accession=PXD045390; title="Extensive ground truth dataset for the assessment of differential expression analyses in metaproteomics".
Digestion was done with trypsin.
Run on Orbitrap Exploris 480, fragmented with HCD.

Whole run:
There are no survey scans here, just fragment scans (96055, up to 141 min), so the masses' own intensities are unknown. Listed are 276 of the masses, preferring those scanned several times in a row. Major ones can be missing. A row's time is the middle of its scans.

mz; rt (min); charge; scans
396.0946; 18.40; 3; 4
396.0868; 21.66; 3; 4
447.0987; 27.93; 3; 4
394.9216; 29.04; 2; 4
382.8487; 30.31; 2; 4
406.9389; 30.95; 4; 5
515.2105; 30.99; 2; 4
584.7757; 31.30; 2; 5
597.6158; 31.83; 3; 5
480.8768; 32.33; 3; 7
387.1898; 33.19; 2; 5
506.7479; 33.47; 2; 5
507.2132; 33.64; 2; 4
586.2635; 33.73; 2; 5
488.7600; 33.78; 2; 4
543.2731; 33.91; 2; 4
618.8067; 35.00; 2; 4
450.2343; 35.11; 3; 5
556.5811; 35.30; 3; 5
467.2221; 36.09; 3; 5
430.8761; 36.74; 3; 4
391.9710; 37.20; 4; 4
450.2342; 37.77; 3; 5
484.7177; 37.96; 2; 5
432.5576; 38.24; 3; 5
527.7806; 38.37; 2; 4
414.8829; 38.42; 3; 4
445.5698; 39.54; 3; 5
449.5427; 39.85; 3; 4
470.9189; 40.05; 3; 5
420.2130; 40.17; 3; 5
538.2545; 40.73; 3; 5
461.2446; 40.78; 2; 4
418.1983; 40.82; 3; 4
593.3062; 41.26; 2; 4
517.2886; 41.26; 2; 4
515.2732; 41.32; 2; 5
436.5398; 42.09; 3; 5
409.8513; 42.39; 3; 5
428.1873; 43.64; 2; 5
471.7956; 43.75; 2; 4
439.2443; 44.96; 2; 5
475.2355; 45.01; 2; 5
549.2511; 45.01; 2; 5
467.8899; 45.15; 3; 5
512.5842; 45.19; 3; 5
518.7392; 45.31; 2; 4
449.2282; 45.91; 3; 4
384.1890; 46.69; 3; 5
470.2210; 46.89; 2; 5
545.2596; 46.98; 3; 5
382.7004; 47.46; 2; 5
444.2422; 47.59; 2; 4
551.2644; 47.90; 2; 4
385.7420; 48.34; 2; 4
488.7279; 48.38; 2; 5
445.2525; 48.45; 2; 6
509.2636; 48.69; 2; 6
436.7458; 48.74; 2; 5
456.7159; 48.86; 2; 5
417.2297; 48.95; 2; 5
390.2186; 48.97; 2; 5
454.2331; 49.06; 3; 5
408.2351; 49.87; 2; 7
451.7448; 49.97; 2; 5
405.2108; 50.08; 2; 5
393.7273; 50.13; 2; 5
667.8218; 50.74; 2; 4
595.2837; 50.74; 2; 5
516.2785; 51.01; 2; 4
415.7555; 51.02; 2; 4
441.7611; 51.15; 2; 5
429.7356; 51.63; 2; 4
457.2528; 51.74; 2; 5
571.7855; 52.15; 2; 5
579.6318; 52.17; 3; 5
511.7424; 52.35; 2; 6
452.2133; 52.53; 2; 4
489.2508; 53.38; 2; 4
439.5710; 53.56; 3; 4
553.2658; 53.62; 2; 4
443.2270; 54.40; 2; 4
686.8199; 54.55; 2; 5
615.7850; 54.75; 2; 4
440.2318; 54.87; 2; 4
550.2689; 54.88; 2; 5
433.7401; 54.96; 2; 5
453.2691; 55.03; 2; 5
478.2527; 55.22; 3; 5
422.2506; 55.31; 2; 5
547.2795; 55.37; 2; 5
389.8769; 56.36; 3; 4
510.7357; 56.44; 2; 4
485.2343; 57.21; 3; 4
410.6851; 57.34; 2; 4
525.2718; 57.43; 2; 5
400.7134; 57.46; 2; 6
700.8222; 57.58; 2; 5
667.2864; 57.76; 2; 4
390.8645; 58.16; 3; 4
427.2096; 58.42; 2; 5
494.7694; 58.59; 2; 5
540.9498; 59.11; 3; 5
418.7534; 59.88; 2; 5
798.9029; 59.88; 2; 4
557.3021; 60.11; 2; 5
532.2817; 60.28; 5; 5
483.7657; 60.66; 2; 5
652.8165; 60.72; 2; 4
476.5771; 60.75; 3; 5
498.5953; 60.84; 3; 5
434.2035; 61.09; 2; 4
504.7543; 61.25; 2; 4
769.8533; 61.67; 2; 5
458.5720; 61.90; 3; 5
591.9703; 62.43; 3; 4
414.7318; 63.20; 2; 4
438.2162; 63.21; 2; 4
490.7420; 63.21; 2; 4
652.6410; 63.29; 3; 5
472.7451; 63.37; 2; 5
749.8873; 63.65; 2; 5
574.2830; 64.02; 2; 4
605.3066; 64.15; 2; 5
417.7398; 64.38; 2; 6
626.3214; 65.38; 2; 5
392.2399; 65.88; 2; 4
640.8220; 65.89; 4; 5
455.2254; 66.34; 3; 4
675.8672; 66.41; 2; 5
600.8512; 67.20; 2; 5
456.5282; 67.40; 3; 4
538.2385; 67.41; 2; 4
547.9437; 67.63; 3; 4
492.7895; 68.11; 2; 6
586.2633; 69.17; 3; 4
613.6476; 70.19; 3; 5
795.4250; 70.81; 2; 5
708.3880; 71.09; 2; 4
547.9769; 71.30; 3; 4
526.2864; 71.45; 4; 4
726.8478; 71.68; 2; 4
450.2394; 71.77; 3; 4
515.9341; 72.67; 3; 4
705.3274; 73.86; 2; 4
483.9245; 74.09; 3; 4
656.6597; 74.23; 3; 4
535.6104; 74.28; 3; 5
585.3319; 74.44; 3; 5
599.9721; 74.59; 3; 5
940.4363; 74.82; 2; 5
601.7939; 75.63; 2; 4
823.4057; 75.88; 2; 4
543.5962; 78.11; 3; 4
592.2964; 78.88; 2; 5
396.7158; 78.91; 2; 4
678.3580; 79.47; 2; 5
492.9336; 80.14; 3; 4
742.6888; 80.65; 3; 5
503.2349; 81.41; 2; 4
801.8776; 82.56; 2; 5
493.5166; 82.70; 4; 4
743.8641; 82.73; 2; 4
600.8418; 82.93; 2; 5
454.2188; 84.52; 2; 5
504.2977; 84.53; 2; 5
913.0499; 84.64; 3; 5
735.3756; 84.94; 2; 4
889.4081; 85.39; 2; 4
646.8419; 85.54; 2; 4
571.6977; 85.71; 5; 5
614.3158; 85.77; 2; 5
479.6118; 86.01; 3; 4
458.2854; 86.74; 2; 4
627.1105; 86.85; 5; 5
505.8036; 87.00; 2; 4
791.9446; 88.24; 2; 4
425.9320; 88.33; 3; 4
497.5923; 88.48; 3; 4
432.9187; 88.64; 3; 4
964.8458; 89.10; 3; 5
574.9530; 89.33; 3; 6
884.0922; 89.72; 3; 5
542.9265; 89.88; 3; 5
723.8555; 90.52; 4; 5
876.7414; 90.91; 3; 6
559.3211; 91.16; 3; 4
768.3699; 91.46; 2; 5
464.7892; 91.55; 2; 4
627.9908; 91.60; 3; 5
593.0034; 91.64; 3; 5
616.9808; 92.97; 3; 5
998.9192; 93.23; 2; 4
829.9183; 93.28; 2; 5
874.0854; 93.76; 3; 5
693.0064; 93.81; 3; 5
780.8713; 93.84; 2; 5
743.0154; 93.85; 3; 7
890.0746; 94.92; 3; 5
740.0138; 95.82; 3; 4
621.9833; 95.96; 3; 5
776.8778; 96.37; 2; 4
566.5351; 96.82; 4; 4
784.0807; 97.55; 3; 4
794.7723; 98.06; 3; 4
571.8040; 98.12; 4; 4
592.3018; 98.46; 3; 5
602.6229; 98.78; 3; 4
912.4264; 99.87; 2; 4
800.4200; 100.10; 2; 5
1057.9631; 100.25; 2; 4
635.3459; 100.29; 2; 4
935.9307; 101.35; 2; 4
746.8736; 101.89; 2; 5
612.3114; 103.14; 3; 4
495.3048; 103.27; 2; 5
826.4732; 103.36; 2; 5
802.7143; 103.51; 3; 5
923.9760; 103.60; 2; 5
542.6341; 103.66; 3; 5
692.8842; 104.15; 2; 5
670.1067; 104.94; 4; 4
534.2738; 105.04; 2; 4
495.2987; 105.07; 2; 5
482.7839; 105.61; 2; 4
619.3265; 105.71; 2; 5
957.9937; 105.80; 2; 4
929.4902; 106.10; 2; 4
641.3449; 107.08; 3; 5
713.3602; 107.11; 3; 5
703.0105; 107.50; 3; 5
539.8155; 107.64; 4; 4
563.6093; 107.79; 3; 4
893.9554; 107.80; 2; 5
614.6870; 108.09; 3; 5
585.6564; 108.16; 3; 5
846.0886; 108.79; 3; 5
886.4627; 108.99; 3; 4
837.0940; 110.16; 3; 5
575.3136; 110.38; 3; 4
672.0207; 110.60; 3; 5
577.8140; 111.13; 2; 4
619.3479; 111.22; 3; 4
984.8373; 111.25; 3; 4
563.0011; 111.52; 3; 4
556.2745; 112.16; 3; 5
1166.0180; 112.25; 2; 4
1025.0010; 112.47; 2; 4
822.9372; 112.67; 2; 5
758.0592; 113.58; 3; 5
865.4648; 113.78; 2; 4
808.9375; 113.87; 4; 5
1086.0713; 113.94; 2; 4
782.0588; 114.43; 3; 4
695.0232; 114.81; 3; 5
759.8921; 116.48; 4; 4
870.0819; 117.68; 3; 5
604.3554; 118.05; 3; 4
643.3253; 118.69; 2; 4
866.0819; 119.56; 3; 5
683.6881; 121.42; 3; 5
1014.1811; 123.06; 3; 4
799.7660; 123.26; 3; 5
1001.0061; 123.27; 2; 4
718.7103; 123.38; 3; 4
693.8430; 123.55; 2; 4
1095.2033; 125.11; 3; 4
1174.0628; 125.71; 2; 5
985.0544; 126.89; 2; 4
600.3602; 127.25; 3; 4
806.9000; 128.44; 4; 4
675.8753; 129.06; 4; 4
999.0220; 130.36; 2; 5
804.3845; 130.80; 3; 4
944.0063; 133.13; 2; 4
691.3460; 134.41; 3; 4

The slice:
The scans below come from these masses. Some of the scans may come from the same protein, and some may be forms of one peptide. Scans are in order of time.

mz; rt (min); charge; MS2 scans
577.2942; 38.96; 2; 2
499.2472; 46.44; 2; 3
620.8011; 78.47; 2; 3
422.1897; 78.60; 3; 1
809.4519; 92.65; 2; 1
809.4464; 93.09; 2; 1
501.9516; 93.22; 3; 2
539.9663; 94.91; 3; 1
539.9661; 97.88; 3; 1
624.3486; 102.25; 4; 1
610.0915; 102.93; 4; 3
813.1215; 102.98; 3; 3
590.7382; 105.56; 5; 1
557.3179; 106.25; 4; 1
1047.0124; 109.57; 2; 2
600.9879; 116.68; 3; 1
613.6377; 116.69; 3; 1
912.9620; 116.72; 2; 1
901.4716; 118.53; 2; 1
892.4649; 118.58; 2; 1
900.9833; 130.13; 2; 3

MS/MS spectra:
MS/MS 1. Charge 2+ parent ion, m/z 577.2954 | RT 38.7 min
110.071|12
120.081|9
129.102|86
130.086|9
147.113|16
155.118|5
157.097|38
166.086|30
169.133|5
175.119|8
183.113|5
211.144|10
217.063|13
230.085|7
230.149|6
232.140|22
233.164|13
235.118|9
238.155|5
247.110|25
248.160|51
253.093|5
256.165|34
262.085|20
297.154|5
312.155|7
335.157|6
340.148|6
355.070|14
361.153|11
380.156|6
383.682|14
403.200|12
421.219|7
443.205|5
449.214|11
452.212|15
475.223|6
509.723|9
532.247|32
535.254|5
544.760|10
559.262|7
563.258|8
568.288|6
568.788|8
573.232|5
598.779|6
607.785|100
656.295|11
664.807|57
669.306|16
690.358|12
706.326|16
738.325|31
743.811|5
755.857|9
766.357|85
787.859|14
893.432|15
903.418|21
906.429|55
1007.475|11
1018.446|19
Possible identities:
1) RFLGSETDTK - moderate, 65%
Source protein: General L-amino acid-binding periplasmic protein AapJ (aapJ, Q52812, Rhizobium johnstonii), if the peptide is right
Annotated peaks:
120.081,immonium F
129.102,y1-H2O
130.086,y1-NH3
147.113,y1
230.149,y2-H2O
248.160,y2
568.288,parent-H2O^2+
568.788,parent-NH3^2+
690.358,b6
906.429,b8
1007.475,b9
Probably mixed in: GVVM(+15.99)NPVDHPHGGGEGR/3 at m/z 577.61, with b2 157.097, y1 175.119, y2 232.140, b3 256.165, b4 403.200, y5 475.223, y6 532.247, y7 669.306, y8 766.357, y9 903.418, y10 1018.446

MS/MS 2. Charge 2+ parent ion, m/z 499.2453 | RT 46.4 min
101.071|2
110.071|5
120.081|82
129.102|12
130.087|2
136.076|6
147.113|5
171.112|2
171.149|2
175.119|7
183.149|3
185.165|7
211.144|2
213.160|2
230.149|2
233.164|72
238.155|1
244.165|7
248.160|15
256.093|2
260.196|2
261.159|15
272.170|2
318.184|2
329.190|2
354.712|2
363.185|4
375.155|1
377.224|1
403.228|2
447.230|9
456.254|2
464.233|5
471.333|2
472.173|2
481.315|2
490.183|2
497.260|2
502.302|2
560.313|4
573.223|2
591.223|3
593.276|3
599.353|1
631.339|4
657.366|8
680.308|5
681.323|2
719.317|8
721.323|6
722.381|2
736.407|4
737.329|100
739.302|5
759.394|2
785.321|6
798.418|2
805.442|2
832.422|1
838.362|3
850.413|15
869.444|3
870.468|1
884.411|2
Possible identities:
1) FLGSETDTK - very high, 99%
Source protein: General L-amino acid-binding periplasmic protein AapJ (aapJ, Q52812, Rhizobium johnstonii)
Annotated peaks:
120.081,immonium F
129.102,y1-H2O
130.087,y1-NH3
147.113,y1
171.112,int(LG)
230.149,y2-H2O
233.164,a2
248.160,y2
261.159,b2
318.184,b3
363.185,y3
464.233,y4
593.276,y5
680.308,y6
719.317,y7-H2O
737.329,y7
850.413,y8
Probably mixed in: VDGHTDNVPLGGTGR/3 at m/z 498.91, with y1 175.119, y5 447.230, y6 560.313, y7 657.366, b7 739.302, b8 838.362

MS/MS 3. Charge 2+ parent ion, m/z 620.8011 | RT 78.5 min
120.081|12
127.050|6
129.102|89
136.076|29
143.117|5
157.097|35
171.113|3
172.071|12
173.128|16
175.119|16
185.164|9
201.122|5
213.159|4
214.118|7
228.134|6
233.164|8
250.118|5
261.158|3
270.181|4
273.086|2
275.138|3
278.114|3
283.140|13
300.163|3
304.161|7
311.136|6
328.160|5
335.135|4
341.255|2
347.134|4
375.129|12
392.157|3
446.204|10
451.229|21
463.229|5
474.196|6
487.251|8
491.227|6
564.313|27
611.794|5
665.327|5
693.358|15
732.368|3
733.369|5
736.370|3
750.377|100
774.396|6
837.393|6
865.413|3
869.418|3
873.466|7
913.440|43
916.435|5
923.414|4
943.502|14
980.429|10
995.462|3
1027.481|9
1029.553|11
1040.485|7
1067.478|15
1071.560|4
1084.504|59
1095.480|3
Possible identities:
1) GVGNYGEIFER - very high, 99%
Source protein: General L-amino acid-binding periplasmic protein AapJ (aapJ, Q52812, Rhizobium johnstonii)
Annotated peaks:
120.081,immonium F
129.102,a2
136.076,immonium Y
157.097,b2
172.071,int(GN)
175.119,y1
214.118,b3
233.164,int(IF-CO)
250.118,int(NY-CO)
261.158,int(IF)
278.114,int(NY)
304.161,y2
311.136,b4-NH3
328.160,b4
335.135,int(GNY)
392.157,int(GNYG)
451.229,y3
463.229,a5
474.196,b5-NH3
491.227,b5
564.313,y4
611.794,parent-H2O^2+
693.358,y5
732.368,y6-H2O
750.377,y6
913.440,y7
1027.481,y8
1067.478,y9-NH3
1084.504,y9
Probably mixed in: VIGVVSSLPGEGK/2 at m/z 621.36, with b2 213.159, b3 270.181, y5 487.251, y8 774.396, y9 873.466, y11 1029.553

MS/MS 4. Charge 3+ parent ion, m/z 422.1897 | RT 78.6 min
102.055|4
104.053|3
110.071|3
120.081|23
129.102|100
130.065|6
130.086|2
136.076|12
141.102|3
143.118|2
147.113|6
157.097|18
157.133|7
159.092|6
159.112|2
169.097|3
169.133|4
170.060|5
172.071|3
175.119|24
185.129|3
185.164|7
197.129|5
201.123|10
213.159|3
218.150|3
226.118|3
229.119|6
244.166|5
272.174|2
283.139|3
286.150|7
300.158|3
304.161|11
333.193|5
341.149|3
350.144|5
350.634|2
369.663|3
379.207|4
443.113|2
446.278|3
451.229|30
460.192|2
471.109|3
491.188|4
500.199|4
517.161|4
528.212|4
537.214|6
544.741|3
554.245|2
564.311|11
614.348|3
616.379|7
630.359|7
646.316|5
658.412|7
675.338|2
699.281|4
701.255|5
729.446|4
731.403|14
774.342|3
Compared with scan 3, the neutral mass is about 23.96 Da heavier. Shared peaks include that scan's b2, y1, y2, y3 and y4. Moved by the same mass: scan 3's y6 to 774.342.
Possible identities:
1) GVGNYGEIFER with an aluminium ion in place of three protons (+23.958 Da); the site is not settled - high, 90%
Source protein: General L-amino acid-binding periplasmic protein AapJ (aapJ, Q52812, Rhizobium johnstonii)
Annotated peaks:
102.055,immonium E
120.081,immonium F
129.102,a2
136.076,immonium Y
157.097,b2
172.071,int(GN)
175.119,y1
226.118,y3^2+
286.150,y2-H2O
304.161,y2
451.229,y3
460.192,y7-H2O^2+
564.311,y4
774.342,y6

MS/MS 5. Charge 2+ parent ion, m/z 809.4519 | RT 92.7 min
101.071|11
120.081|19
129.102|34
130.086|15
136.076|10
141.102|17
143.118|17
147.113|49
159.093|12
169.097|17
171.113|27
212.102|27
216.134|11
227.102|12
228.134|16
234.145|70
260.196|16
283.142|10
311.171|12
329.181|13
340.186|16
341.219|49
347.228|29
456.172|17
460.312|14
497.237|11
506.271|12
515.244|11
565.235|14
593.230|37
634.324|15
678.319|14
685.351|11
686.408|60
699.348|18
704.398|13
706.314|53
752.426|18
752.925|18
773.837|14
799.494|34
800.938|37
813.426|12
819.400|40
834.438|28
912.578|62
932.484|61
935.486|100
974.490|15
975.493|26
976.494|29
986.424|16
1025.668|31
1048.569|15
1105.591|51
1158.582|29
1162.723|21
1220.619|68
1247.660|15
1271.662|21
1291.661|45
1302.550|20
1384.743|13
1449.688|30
Possible identities:
1) NPDEHIILPEIISK - high, 90%
Source protein: General L-amino acid-binding periplasmic protein AapJ (aapJ, Q52812, Rhizobium johnstonii)
Annotated peaks:
129.102,y1-H2O
130.086,y1-NH3
147.113,y1
212.102,b2
216.134,y2-H2O
227.102,int(PE)
234.145,y2
340.186,int(LPE)
347.228,y3
456.172,b4
460.312,y4
506.271,b9-H2O^2+
565.235,a5
593.230,b5
678.319,a6
686.408,y6
706.314,b6
752.426,y13^2+
752.925,y13^2+ M+1
799.494,y7
800.938,parent-NH3^2+
819.400,b7
912.578,y8
932.484,b8
1025.668,y9
1158.582,b10
1162.723,y10
1271.662,b11
1384.743,b12
Probably mixed in: VAGTADGITSLQMDIK/2 at m/z 810.41, with b2 171.113, b3 228.134, y2 260.196, b4 329.181, b6 515.244, y5 634.324, b8 685.351, y7 834.438, y8 935.486, y9 1048.569, y10 1105.591, y11 1220.619, y12 1291.661

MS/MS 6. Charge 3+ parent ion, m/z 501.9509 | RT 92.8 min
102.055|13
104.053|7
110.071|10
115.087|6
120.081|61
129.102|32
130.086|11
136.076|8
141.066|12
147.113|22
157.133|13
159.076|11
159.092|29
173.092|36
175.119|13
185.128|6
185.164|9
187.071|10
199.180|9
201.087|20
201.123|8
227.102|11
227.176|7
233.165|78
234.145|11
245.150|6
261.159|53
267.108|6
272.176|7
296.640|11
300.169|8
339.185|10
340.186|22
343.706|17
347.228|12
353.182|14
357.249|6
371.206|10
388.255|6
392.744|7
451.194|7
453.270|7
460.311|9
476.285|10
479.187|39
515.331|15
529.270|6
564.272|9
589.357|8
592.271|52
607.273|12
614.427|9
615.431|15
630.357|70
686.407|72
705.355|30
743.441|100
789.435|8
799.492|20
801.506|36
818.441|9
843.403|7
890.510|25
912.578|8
Against scan 5, this peptide measures about 114.06 Da lighter. The peaks in common include scan 5's y1, y2, y3, y4, y6, y7 and y8. Shifted by that mass: that scan's b7 to 705.355 (b6 here), b8 to 818.441 (b7 here).
Possible identities:
1) PDEHIILPEIISK - very high, 99%
Source protein: General L-amino acid-binding periplasmic protein AapJ (aapJ, Q52812, Rhizobium johnstonii)
Annotated peaks:
102.055,immonium E
110.071,immonium H
129.102,y1-H2O
130.086,y1-NH3
147.113,y1
234.145,y2
296.640,b5^2+
340.186,int(LPE)
343.706,y6^2+
347.228,y3
353.182,b6^2+
451.194,a4
453.270,int(ILPE)
460.311,y4
479.187,b4
589.357,y5
592.271,b5
686.407,y6
705.355,b6
799.492,y7
818.441,b7
912.578,y8

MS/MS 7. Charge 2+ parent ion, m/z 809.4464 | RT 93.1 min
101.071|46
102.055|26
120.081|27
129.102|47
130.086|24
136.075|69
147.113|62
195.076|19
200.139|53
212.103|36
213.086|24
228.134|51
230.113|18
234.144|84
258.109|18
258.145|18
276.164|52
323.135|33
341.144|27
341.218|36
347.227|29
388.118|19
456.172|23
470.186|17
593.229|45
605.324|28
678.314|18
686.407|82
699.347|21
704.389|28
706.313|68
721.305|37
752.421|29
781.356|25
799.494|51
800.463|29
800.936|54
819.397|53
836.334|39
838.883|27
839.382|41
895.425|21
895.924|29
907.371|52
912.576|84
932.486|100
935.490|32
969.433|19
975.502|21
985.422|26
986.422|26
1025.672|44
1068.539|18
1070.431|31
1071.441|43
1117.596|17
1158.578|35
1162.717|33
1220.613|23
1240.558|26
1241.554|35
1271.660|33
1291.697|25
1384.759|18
The same precursor as scan 5 and at about the same time. Shared peaks include scan 5's y1, y2, y3, y6, y7, y8, y10 and y13^2+.
Possible identities:
1) NPDEHIILPEIISK - very high, 98%
Source protein: General L-amino acid-binding periplasmic protein AapJ (aapJ, Q52812, Rhizobium johnstonii)
Annotated peaks:
102.055,immonium E
129.102,y1-H2O
130.086,y1-NH3
147.113,y1
195.076,b2-NH3
212.103,b2
213.086,int(PD)
234.144,y2
347.227,y3
456.172,b4
593.229,b5
686.407,y6
706.313,b6
752.421,y13^2+
799.494,y7
800.936,parent-NH3^2+
819.397,b7
912.576,y8
932.486,b8
1158.578,b10
1162.717,y10
1271.660,b11
Probably mixed in: NINPSDTNEVVGLYADGSADDTR/3 at m/z 808.37, with b2 228.134, y2 276.164, y7 721.305, y8 836.334, y9 907.371, b9 985.422, y10 1070.431

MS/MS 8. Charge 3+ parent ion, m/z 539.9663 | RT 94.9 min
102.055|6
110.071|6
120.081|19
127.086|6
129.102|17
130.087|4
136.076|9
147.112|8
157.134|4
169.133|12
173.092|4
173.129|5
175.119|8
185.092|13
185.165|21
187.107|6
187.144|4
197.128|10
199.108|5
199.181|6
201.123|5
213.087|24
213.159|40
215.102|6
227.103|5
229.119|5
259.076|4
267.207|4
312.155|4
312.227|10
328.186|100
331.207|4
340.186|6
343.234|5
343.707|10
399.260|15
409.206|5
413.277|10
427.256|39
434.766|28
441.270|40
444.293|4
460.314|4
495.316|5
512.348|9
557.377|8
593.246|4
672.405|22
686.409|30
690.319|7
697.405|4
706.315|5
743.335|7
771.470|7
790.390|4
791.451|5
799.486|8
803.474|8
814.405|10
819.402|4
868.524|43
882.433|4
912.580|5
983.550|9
Same neutral mass as scan 7, at another charge, but 2 min later. Shared peaks include that scan's b6, b7, y1, y6, y7 and y8.
Possible identities:
1) NPDEHIILPEIISK - high, 90%
Source protein: General L-amino acid-binding periplasmic protein AapJ (aapJ, Q52812, Rhizobium johnstonii)
Annotated peaks:
102.055,immonium E
110.071,immonium H
129.102,y1-H2O
130.087,y1-NH3
147.112,y1
343.707,y6^2+
460.314,y4
686.409,y6
706.315,b6
799.486,y7
819.402,b7
912.580,y8
Probably mixed in: PDPVDIIVGR/2 at m/z 540.81, with y1 175.119, b2 213.087, y3 331.207, b4 409.206, y4 444.293, y5 557.377, y6 672.405, y7 771.470, y8 868.524, y9 983.550

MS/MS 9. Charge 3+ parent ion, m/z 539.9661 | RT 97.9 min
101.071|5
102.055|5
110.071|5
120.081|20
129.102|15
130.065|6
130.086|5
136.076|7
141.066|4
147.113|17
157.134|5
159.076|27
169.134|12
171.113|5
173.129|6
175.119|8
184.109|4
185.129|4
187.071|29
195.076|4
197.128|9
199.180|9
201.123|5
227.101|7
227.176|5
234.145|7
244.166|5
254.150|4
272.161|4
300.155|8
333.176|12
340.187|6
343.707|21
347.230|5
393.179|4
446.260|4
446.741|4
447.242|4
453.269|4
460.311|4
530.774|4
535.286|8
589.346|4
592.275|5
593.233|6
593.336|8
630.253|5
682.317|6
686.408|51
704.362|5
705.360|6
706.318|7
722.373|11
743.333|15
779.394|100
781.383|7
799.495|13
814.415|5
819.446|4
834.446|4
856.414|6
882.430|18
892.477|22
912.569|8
Same precursor as scan 8, but 3 min later. Shared peaks include that scan's b6, y1, y4, y6, y6^2+, y7 and y8.
Possible identities:
1) NPDEHIILPEIISK - very high, 99%
Source protein: General L-amino acid-binding periplasmic protein AapJ (aapJ, Q52812, Rhizobium johnstonii)
Annotated peaks:
102.055,immonium E
110.071,immonium H
129.102,y1-H2O
130.086,y1-NH3
147.113,y1
184.109,a2
195.076,b2-NH3
234.145,y2
340.187,int(LPE)
343.707,y6^2+
347.230,y3
453.269,int(ILPE)
460.311,y4
589.346,y5
592.275,int(PDEHI)
593.233,b5
686.408,y6
705.360,int(PDEHII)
706.318,b6
799.495,y7
912.569,y8
Probably mixed in: DAIGEFLGEK/2 at m/z 539.77, with b2 187.071, b3 300.155, y3 333.176, y4 446.260, y6 722.373, y7 779.394, y8 892.477

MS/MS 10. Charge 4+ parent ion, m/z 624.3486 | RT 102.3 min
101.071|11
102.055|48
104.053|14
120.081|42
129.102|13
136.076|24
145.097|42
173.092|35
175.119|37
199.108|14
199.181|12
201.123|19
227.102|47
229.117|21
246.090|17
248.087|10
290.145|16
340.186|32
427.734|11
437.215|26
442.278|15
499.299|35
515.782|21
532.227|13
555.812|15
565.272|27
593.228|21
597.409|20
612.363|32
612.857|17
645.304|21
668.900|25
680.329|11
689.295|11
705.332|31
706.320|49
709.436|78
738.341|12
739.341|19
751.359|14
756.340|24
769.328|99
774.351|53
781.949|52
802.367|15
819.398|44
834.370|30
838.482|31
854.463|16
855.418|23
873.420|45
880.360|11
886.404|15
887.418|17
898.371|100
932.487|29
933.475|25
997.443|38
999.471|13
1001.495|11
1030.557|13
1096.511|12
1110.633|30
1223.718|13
Compared with scan 5, this peptide measures about 876.48 Da heavier. The peaks in common include that scan's b5, b6, b7 and b8. Moved by the same mass: that scan's y2 to 1110.633 (y10 here), y3 to 1223.718 (y11 here).
Possible identities:
1) NPDEHIILPEIISK(+57.02)EPLGPAVR - moderate, 70%
Source protein: General L-amino acid-binding periplasmic protein AapJ (aapJ, Q52812, Rhizobium johnstonii), if the peptide is right
Annotated peaks:
102.055,immonium E
175.119,y1
340.186,int(LPE)
442.278,y4
499.299,y5
555.812,y10^2+
593.228,b5
612.363,y11^2+
668.900,y12^2+
689.295,b6-NH3
706.320,b6
709.436,y7
781.949,y14^2+
802.367,b7-NH3
819.398,b7
838.482,y8
932.487,b8
933.475,b16-NH3^2+
1110.633,y10
1223.718,y11

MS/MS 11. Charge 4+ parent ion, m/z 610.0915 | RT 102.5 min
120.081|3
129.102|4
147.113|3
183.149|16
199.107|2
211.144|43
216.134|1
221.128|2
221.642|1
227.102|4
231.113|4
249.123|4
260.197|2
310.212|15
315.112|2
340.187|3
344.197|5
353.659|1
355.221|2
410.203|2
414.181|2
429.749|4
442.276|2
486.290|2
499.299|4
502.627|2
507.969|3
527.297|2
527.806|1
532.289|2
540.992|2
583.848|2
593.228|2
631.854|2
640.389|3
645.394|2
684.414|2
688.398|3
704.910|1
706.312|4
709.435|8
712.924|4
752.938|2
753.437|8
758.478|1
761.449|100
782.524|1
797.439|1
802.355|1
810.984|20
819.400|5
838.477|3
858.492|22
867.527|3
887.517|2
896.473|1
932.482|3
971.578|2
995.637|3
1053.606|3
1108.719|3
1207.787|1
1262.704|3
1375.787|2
Compared with scan 5, this peptide measures about 819.45 Da heavier. The peaks in common include scan 5's b5, b6, b7 and b8. Shifted by that mass: that scan's y2 to 1053.606 (y10 here).
Possible identities:
1) NPDEHIILPEIISKEPLGPAVR - very high, 99%
Source protein: General L-amino acid-binding periplasmic protein AapJ (aapJ, Q52812, Rhizobium johnstonii)
Annotated peaks:
221.642,y4^2+
353.659,b6^2+
355.221,y7^2+
410.203,b7^2+
442.276,y4
499.299,y5
502.627,y14^3+
583.848,y11^2+
593.228,b5
640.389,y12^2+
704.910,y13^2+
706.312,b6
709.435,y7
753.437,y14^2+
819.400,b7
838.477,y8
932.482,b8
1053.606,y10

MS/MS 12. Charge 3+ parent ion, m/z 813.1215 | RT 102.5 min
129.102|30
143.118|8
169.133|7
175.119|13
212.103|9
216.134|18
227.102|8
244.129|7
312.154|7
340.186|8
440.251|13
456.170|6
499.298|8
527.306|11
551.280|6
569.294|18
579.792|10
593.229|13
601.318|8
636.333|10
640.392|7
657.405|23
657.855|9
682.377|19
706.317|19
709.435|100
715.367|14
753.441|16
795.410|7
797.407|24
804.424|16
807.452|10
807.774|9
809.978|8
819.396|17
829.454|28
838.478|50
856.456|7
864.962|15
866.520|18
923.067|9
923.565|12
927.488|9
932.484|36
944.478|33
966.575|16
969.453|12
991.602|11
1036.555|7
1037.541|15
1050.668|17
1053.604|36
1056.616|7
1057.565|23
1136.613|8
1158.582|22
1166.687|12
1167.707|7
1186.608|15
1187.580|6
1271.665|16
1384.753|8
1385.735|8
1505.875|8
The same neutral mass as scan 11, at another charge and at about the same time. Recurring here: scan 11's b7, b8, y5, y7, y8, y10, y12^2+ and y14^2+.
Possible identities:
1) NPDEHIILPEIISKEPLGPAVR - very high, 99%
Source protein: General L-amino acid-binding periplasmic protein AapJ (aapJ, Q52812, Rhizobium johnstonii)
Annotated peaks:
175.119,y1
212.103,b2
216.134,int(SK)
227.102,int(PE)
340.186,int(LPE)
456.170,b4
499.298,y5
527.306,y10^2+
579.792,b10^2+
593.229,b5
636.333,b11^2+
640.392,y12^2+
706.317,b6
709.435,y7
753.441,y14^2+
807.452,parent-NH3^3+
809.978,y15^2+
819.396,b7
838.478,y8
856.456,b15-NH3^2+
864.962,b15^2+
866.520,y16^2+
923.067,y17^2+
923.565,y17^2+ M+1
932.484,b8
966.575,y9
991.602,y18^2+
1053.604,y10
1158.582,b10
1166.687,y11
1271.665,b11
1384.753,b12
1505.875,y14

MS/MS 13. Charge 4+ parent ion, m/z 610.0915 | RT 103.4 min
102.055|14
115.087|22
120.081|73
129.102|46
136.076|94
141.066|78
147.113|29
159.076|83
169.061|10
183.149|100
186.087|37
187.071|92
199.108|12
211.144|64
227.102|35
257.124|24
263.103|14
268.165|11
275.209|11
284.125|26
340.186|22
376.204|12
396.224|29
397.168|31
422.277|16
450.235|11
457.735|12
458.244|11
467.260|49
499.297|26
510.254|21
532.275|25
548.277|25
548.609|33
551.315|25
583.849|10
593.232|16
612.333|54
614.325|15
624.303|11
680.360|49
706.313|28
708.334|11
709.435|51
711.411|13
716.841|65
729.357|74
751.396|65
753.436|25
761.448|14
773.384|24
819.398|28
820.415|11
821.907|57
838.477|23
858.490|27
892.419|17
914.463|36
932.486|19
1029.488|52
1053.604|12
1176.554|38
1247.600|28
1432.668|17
Same precursor as scan 11. The peaks in common include scan 11's b7, b8, y5, y7, y8, y10, y11^2+ and y14^2+.
Possible identities:
1) NPDEHIILPEIISKEPLGPAVR - high, 90%
Source protein: General L-amino acid-binding periplasmic protein AapJ (aapJ, Q52812, Rhizobium johnstonii)
Annotated peaks:
102.055,immonium E
457.735,b8-H2O^2+
499.297,y5
583.849,y11^2+
593.232,b5
706.313,b6
709.435,y7
753.436,y14^2+
819.398,b7
838.477,y8
914.463,b8-H2O
932.486,b8
1053.604,y10
Probably mixed in: ADPLGQAFDYAEEFKK/3 at m/z 610.30, with y1 147.113, b2 187.071, y2 275.209, b3 284.125, y3 422.277, y4 551.315, y5 680.360, y6 751.396, y8 1029.488, y9 1176.554, y10 1247.600, y12 1432.668

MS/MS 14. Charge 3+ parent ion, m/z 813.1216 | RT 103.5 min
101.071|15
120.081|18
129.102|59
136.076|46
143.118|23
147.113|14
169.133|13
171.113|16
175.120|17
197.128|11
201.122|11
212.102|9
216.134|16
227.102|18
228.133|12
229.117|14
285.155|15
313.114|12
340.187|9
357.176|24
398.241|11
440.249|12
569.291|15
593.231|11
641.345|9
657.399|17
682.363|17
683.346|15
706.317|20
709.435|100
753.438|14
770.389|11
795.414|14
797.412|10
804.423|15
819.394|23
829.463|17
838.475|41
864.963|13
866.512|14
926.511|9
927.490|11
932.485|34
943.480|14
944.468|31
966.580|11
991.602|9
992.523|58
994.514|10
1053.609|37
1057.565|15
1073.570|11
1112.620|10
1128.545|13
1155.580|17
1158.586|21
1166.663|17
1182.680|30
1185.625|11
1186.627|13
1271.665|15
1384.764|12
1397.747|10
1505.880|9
The same precursor as scan 12. Shared peaks include that scan's y7, y8, y9, y10, y14, y14^2+, y16^2+ and y18^2+.
Possible identities:
1) NPDEHIILPEIISKEPLGPAVR - very high, 99%
Source protein: General L-amino acid-binding periplasmic protein AapJ (aapJ, Q52812, Rhizobium johnstonii)
Annotated peaks:
175.120,y1
212.102,b2
340.187,int(LPE)
593.231,b5
706.317,b6
709.435,y7
753.438,y14^2+
819.394,b7
838.475,y8
864.963,b15^2+
866.512,y16^2+
932.485,b8
966.580,y9
991.602,y18^2+
1053.609,y10
1073.570,b20-H2O^2+
1158.586,b10
1271.665,b11
1384.764,b12
1505.880,y14

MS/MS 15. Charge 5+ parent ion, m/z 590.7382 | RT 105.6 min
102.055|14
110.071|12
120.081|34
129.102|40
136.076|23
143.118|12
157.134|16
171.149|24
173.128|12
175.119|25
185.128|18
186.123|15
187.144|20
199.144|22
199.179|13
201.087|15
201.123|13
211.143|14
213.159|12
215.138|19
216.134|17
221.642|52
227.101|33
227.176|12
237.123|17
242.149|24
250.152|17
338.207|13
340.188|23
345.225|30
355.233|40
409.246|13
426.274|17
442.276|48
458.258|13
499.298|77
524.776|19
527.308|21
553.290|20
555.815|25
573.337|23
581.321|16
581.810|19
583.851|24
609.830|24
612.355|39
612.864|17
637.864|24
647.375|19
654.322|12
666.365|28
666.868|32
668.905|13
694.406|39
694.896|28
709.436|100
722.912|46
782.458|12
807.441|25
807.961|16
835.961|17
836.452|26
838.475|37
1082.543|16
Possible identities:
1) LTLKNPDEHIILPEIISK(+57.02)EPLGPAVR - low, 45%
2) LTLKNPDEH(+57.02)IILPEIISKEPLGPAVR - very low, 10%
3) LTLK(+57.02)NPDEHIILPEIISKEPLGPAVR - very low, 10%
The fragments leave the site open.
Source protein: General L-amino acid-binding periplasmic protein AapJ (aapJ, Q52812, Rhizobium johnstonii), if the peptide is right
Annotated peaks (top candidate):
102.055,immonium E
110.071,immonium H
173.128,int(IS-CO)
175.119,y1
187.144,a2
199.179,int(II-CO)
201.123,int(IS)
211.143,int(LP)
215.138,b2
221.642,y4^2+
227.101,int(PE)
227.176,int(II)
250.152,y5^2+
340.188,int(LPE)
345.225,y3
442.276,y4
499.298,y5
524.776,b9^2+
555.815,y10^2+
581.321,b10^2+
612.355,y11^2+
637.864,b11^2+
668.905,y12^2+
694.406,b12^2+
709.436,y7
807.441,b14^2+
838.475,y8

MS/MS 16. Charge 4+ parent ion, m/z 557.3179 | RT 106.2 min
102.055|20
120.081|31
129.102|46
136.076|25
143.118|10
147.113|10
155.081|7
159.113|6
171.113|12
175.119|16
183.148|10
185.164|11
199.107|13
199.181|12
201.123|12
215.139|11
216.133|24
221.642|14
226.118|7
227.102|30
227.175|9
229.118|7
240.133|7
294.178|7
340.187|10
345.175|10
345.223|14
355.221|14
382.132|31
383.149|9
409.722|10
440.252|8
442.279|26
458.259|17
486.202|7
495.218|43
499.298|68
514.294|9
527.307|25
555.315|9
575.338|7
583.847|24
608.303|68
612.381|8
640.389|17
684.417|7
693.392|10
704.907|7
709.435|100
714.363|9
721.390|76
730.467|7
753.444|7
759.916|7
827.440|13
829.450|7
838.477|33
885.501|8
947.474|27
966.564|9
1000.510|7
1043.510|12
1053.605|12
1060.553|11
Relative to scan 11, this peptide measures about 211.09 Da lighter. The peaks in common include scan 11's y7, y7^2+, y8, y10, y11^2+, y12^2+, y13^2+ and y14^2+. Shifted by that mass: scan 11's b5 to 382.132 (b3 here), b6 to 495.218 (b4 here), b7 to 608.303 (b5 here), b8 to 721.390 (b6 here).
Possible identities:
1) DEHIILPEIISKEPLGPAVR - very high, 99%
Source protein: General L-amino acid-binding periplasmic protein AapJ (aapJ, Q52812, Rhizobium johnstonii)
Annotated peaks:
102.055,immonium E
143.118,int(LG-CO)
155.081,int(GP)
171.113,int(LG)
175.119,y1
199.107,int(PE-CO)
199.181,int(II-CO)
201.123,int(IS)
216.133,int(SK)
221.642,y4^2+
226.118,int(GPA)
227.102,int(PE)
227.175,int(II)
340.187,int(LPE)
345.175,int(SKE)
345.223,y3
355.221,y7^2+
382.132,b3
409.722,b7^2+
442.279,y4
458.259,int(ISKE)
495.218,b4
499.298,y5
527.307,y10^2+
575.338,y11-NH3^2+
583.847,y11^2+
608.303,b5
612.381,y6
640.389,y12^2+
693.392,a6
704.907,y13^2+
709.435,y7
721.390,b6
753.444,y14^2+
838.477,y8
947.474,b8
966.564,y9
1053.605,y10

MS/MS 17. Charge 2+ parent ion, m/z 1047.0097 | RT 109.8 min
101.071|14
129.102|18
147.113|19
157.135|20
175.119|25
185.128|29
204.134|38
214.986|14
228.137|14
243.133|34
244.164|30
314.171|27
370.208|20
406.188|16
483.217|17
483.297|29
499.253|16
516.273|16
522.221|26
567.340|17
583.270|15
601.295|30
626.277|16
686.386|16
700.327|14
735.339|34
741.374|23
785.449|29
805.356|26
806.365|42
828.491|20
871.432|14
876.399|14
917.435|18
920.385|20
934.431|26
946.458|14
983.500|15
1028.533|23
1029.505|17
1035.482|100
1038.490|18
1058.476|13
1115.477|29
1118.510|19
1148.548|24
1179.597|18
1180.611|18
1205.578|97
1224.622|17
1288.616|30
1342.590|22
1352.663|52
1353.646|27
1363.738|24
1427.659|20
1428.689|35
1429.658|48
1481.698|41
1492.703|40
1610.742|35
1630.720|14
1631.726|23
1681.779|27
Possible identities:
1) ALINAEEFGITQANVDEMK - very high, 99%
Source protein: General L-amino acid-binding periplasmic protein AapJ (aapJ, Q52812, Rhizobium johnstonii)
Annotated peaks:
101.071,immonium Q
129.102,y1-H2O
147.113,y1
157.135,a2
185.128,b2
483.297,b5
522.221,y4
735.339,y6
741.374,b7
806.365,y7
871.432,b8-NH3
934.431,y8
946.458,y17-NH3^2+
1035.482,y9
1038.490,parent-NH3^2+
1148.548,y10
1205.578,y11
1352.663,y12
1481.698,y13
1610.742,y14
1681.779,y15

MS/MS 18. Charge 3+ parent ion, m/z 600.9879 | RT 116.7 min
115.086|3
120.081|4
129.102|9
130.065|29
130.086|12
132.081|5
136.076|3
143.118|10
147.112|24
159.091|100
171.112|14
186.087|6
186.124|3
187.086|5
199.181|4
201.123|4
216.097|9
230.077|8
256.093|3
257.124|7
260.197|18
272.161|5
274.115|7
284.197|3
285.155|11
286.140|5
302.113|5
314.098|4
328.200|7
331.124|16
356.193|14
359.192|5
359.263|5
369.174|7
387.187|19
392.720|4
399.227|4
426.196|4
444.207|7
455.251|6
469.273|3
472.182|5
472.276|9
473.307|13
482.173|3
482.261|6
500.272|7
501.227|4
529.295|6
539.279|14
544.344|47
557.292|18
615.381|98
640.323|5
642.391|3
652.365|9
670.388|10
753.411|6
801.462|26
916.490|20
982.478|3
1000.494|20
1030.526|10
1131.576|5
Possible identities:
1) IGTDLGLTNDWAANVIK - very high, 99%
Source protein: General L-amino acid-binding periplasmic protein AapJ (aapJ, Q52812, Rhizobium johnstonii)
Annotated peaks:
129.102,y1-H2O
130.086,y1-NH3
143.118,a2
147.112,y1
159.091,immonium W
171.112,b2
186.087,int(AN)
216.097,int(TN)
230.077,int(ND)
257.124,int(AAN)
260.197,y2
272.161,b3
284.197,int(LGL)
285.155,int(ANV)
286.140,int(DLG)
302.113,int(DW)
331.124,int(TND)
356.193,int(AANV)
359.192,a4
359.263,y3
369.174,b4-H2O
387.187,b4
392.720,y7-NH3^2+
444.207,int(LTND)
472.276,a5
473.307,y4
482.261,b5-H2O
500.272,b5
529.295,a6
539.279,b6-H2O
544.344,y5
557.292,b6
615.381,y6
652.365,b7-H2O
753.411,b8-H2O
801.462,y7
916.490,y8
982.478,b10-H2O
1000.494,b10
1030.526,y9
1131.576,y10

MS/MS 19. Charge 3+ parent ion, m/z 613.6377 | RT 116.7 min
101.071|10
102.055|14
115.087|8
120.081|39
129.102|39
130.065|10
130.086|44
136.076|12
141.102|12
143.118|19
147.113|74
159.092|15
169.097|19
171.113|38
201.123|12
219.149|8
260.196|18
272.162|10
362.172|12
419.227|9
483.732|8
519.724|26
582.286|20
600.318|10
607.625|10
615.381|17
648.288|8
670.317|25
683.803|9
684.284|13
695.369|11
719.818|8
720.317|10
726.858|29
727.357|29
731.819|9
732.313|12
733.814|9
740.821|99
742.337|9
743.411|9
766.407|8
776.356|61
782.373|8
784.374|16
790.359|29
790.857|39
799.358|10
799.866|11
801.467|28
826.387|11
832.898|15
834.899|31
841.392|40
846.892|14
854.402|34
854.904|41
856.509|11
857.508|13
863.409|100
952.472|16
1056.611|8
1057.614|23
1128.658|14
Compared with scan 18, the neutral mass is about 37.95 Da heavier. Recurring here: scan 18's b2, b3, y1, y2, y6 and y7.
Possible identities:
1) IGTDLGLTNDWAANVIK + a calcium ion in place of two protons (+37.947 Da) (site open) - high, 90%
Source protein: General L-amino acid-binding periplasmic protein AapJ (aapJ, Q52812, Rhizobium johnstonii)
Annotated peaks:
129.102,y1-H2O
130.086,y1-NH3
143.118,a2
147.113,y1
159.092,immonium W
171.113,b2
260.196,y2
272.162,b3
607.625,parent-H2O^3+
615.381,y6
670.317,y12^2+
726.858,y13^2+
727.357,y13^2+ M+1
784.374,y14^2+
801.467,y7
826.387,y15-NH3^2+
834.899,y15^2+
854.402,y16-H2O^2+
854.904,y16-NH3^2+
863.409,y16^2+

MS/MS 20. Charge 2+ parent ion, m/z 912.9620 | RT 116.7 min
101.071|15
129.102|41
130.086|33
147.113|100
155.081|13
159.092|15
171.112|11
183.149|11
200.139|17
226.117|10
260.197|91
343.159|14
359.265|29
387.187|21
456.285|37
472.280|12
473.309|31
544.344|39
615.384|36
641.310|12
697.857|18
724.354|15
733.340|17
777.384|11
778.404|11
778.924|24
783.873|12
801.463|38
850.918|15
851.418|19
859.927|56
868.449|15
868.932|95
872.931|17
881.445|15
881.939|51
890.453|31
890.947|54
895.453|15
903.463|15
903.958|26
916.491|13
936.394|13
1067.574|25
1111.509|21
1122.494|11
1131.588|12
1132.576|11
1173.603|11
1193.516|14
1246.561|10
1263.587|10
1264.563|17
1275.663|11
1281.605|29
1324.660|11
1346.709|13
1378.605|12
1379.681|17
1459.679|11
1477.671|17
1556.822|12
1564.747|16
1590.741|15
Possible identities: none found

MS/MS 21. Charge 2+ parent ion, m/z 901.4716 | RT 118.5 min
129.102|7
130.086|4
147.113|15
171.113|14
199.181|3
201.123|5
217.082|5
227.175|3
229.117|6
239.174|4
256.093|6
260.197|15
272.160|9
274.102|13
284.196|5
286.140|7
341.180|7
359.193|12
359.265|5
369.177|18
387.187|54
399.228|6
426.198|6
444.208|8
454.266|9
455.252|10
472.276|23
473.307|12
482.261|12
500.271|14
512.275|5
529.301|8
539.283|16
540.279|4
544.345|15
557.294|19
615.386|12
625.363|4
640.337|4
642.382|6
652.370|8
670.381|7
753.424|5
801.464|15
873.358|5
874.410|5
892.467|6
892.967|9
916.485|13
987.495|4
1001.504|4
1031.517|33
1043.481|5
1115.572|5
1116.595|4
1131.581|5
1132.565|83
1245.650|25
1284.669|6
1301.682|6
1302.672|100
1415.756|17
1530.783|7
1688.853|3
Relative to scan 18, this peptide measures about 0.99 Da heavier. Recurring here: scan 18's y1, y2, y3, y4, y5, y6, y7 and y8. Shifted by that mass: scan 18's y9 to 1031.517, y10 to 1132.565.
Possible identities:
1) IGTDLGLTN(+0.98)DWAANVIK - very high, 99%
Source protein: General L-amino acid-binding periplasmic protein AapJ (aapJ, Q52812, Rhizobium johnstonii)
Annotated peaks:
129.102,y1-H2O
130.086,y1-NH3
147.113,y1
171.113,b2
201.123,int(DL-CO)
217.082,int(TD)
229.117,int(DL)
256.093,int(GTD-H2O)
260.197,y2
272.160,b3
274.102,int(GTD)
284.196,int(LGL)
286.140,int(DLG)
359.193,a4
359.265,y3
369.177,b4-H2O
387.187,b4
399.228,int(DLGL)
472.276,a5
473.307,y4
482.261,b5-H2O
500.271,b5
529.301,a6
539.283,b6-H2O
544.345,y5
557.294,b6
615.386,y6
642.382,a7
652.370,b7-H2O
670.381,b7
801.464,y7
892.467,parent-H2O^2+
892.967,parent-NH3^2+
916.485,y8
1031.517,y9
1132.565,y10
1245.650,y11
1284.669,y12-H2O
1302.672,y12
1415.756,y13
1530.783,y14
1688.853,y16

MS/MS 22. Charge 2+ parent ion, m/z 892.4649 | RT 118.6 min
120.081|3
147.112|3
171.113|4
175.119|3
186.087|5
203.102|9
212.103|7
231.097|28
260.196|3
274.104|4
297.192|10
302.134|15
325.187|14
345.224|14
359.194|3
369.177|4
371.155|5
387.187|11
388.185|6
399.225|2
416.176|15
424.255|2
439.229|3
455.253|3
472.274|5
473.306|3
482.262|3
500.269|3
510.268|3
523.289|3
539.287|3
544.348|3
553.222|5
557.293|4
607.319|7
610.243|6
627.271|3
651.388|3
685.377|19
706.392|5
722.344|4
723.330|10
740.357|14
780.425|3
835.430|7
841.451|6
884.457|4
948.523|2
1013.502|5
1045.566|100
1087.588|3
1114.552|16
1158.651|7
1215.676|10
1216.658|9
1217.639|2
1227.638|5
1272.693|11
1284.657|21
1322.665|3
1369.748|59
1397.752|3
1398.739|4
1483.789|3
Compared with scan 18, the neutral mass is about 17.03 Da lighter. Recurring here: that scan's b2, b4, b5, b6, y1, y2, y4 and y5. Shifted by that mass: scan 18's y9 to 1013.502, y10 to 1114.552.
Possible identities:
1) IGTDLGLTN(-17.03)DWAANVIK - moderate, 70%
Source protein: General L-amino acid-binding periplasmic protein AapJ (aapJ, Q52812, Rhizobium johnstonii), if the peptide is right
Annotated peaks:
147.112,y1
171.113,b2
260.196,y2
359.194,a4
369.177,b4-H2O
387.187,b4
472.274,a5
473.306,y4
482.262,b5-H2O
500.269,b5
539.287,b6-H2O
544.348,y5
557.293,b6
1013.502,y9
1114.552,y10
1227.638,y11
1284.657,y12
1397.752,y13

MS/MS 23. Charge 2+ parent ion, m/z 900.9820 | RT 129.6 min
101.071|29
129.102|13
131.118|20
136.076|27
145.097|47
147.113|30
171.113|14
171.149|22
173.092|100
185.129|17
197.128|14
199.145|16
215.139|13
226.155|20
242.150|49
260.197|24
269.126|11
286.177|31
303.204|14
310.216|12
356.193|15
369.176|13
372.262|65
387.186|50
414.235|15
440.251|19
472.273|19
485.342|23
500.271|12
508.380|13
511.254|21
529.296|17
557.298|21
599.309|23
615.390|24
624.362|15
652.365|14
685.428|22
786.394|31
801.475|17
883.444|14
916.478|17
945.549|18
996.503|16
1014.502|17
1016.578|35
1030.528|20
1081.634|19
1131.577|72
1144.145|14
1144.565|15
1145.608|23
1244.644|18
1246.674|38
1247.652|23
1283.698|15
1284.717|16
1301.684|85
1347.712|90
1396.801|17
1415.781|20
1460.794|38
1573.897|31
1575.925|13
The same neutral mass as scan 18, in a different charge state, but 13 min later. The peaks in common include scan 18's b5, b6, y1, y2, y6, y8, y9 and y10.
Possible identities:
1) IGTDLGLTNDWAANVIK - very high, 99%
Source protein: General L-amino acid-binding periplasmic protein AapJ (aapJ, Q52812, Rhizobium johnstonii)
Annotated peaks:
129.102,y1-H2O
147.113,y1
171.113,b2
260.197,y2
356.193,int(AANV)
369.176,b4-H2O
387.186,b4
472.273,a5
500.271,b5
529.296,a6
557.298,b6
615.390,y6
652.365,b7-H2O
916.478,y8
1030.528,y9
1131.577,y10
1244.644,y11
1301.684,y12
Probably mixed in: TALQNAASVASLLITTEAM(+15.99)IAELPKK/3 at m/z 900.84, with b2 173.092, b3 286.177, y3 372.262, b4 414.235, y4 485.342, y6 685.428, y8 945.549, y9 1016.578, y11 1246.674, y12 1347.712, y13 1460.794

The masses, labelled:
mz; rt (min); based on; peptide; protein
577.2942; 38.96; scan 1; RFLGSETDTK (uncertain); aapJ, if the peptide is right
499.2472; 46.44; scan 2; FLGSETDTK; aapJ
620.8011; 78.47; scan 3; GVGNYGEIFER; aapJ
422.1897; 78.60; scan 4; GVGNYGEIFER plus an aluminium ion in place of three protons (+23.958 Da), site not determined; aapJ
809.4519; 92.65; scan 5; NPDEHIILPEIISK; aapJ
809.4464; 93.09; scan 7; NPDEHIILPEIISK; aapJ
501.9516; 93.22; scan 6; PDEHIILPEIISK; aapJ
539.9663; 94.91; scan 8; NPDEHIILPEIISK; aapJ
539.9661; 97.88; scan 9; NPDEHIILPEIISK; aapJ
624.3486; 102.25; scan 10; NPDEHIILPEIISK(+57.02)EPLGPAVR (uncertain); aapJ, if the peptide is right
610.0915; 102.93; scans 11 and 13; NPDEHIILPEIISKEPLGPAVR; aapJ
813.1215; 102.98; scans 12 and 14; NPDEHIILPEIISKEPLGPAVR; aapJ
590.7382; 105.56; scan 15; LTLKNPDEHIILPEIISK(+57.02)EPLGPAVR (only a guess); aapJ, if the peptide is right
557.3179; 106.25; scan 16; DEHIILPEIISKEPLGPAVR; aapJ
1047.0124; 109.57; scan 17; ALINAEEFGITQANVDEMK; aapJ
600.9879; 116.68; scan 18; IGTDLGLTNDWAANVIK; aapJ
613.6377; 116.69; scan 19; IGTDLGLTNDWAANVIK plus a calcium ion in place of two protons (+37.947 Da), site not determined; aapJ
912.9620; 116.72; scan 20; unassigned; -
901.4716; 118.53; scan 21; IGTDLGLTN(+0.98)DWAANVIK; aapJ
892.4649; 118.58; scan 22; IGTDLGLTN(-17.03)DWAANVIK (uncertain); aapJ, if the peptide is right
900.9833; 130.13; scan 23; IGTDLGLTNDWAANVIK; aapJ

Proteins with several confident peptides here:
- Scans 2, 3, 4, 5, 6, 7, 8, 9, 11, 12, 13, 14, 16, 17, 18, 19, 21 and 23: 8 peptides of General L-amino acid-binding periplasmic protein AapJ (aapJ, Q52812, Rhizobium johnstonii). These scans cover residues 210-231, 247-265 and 275-311 of its 341 residues. Scans 1, 10, 15 and 22 may belong here too.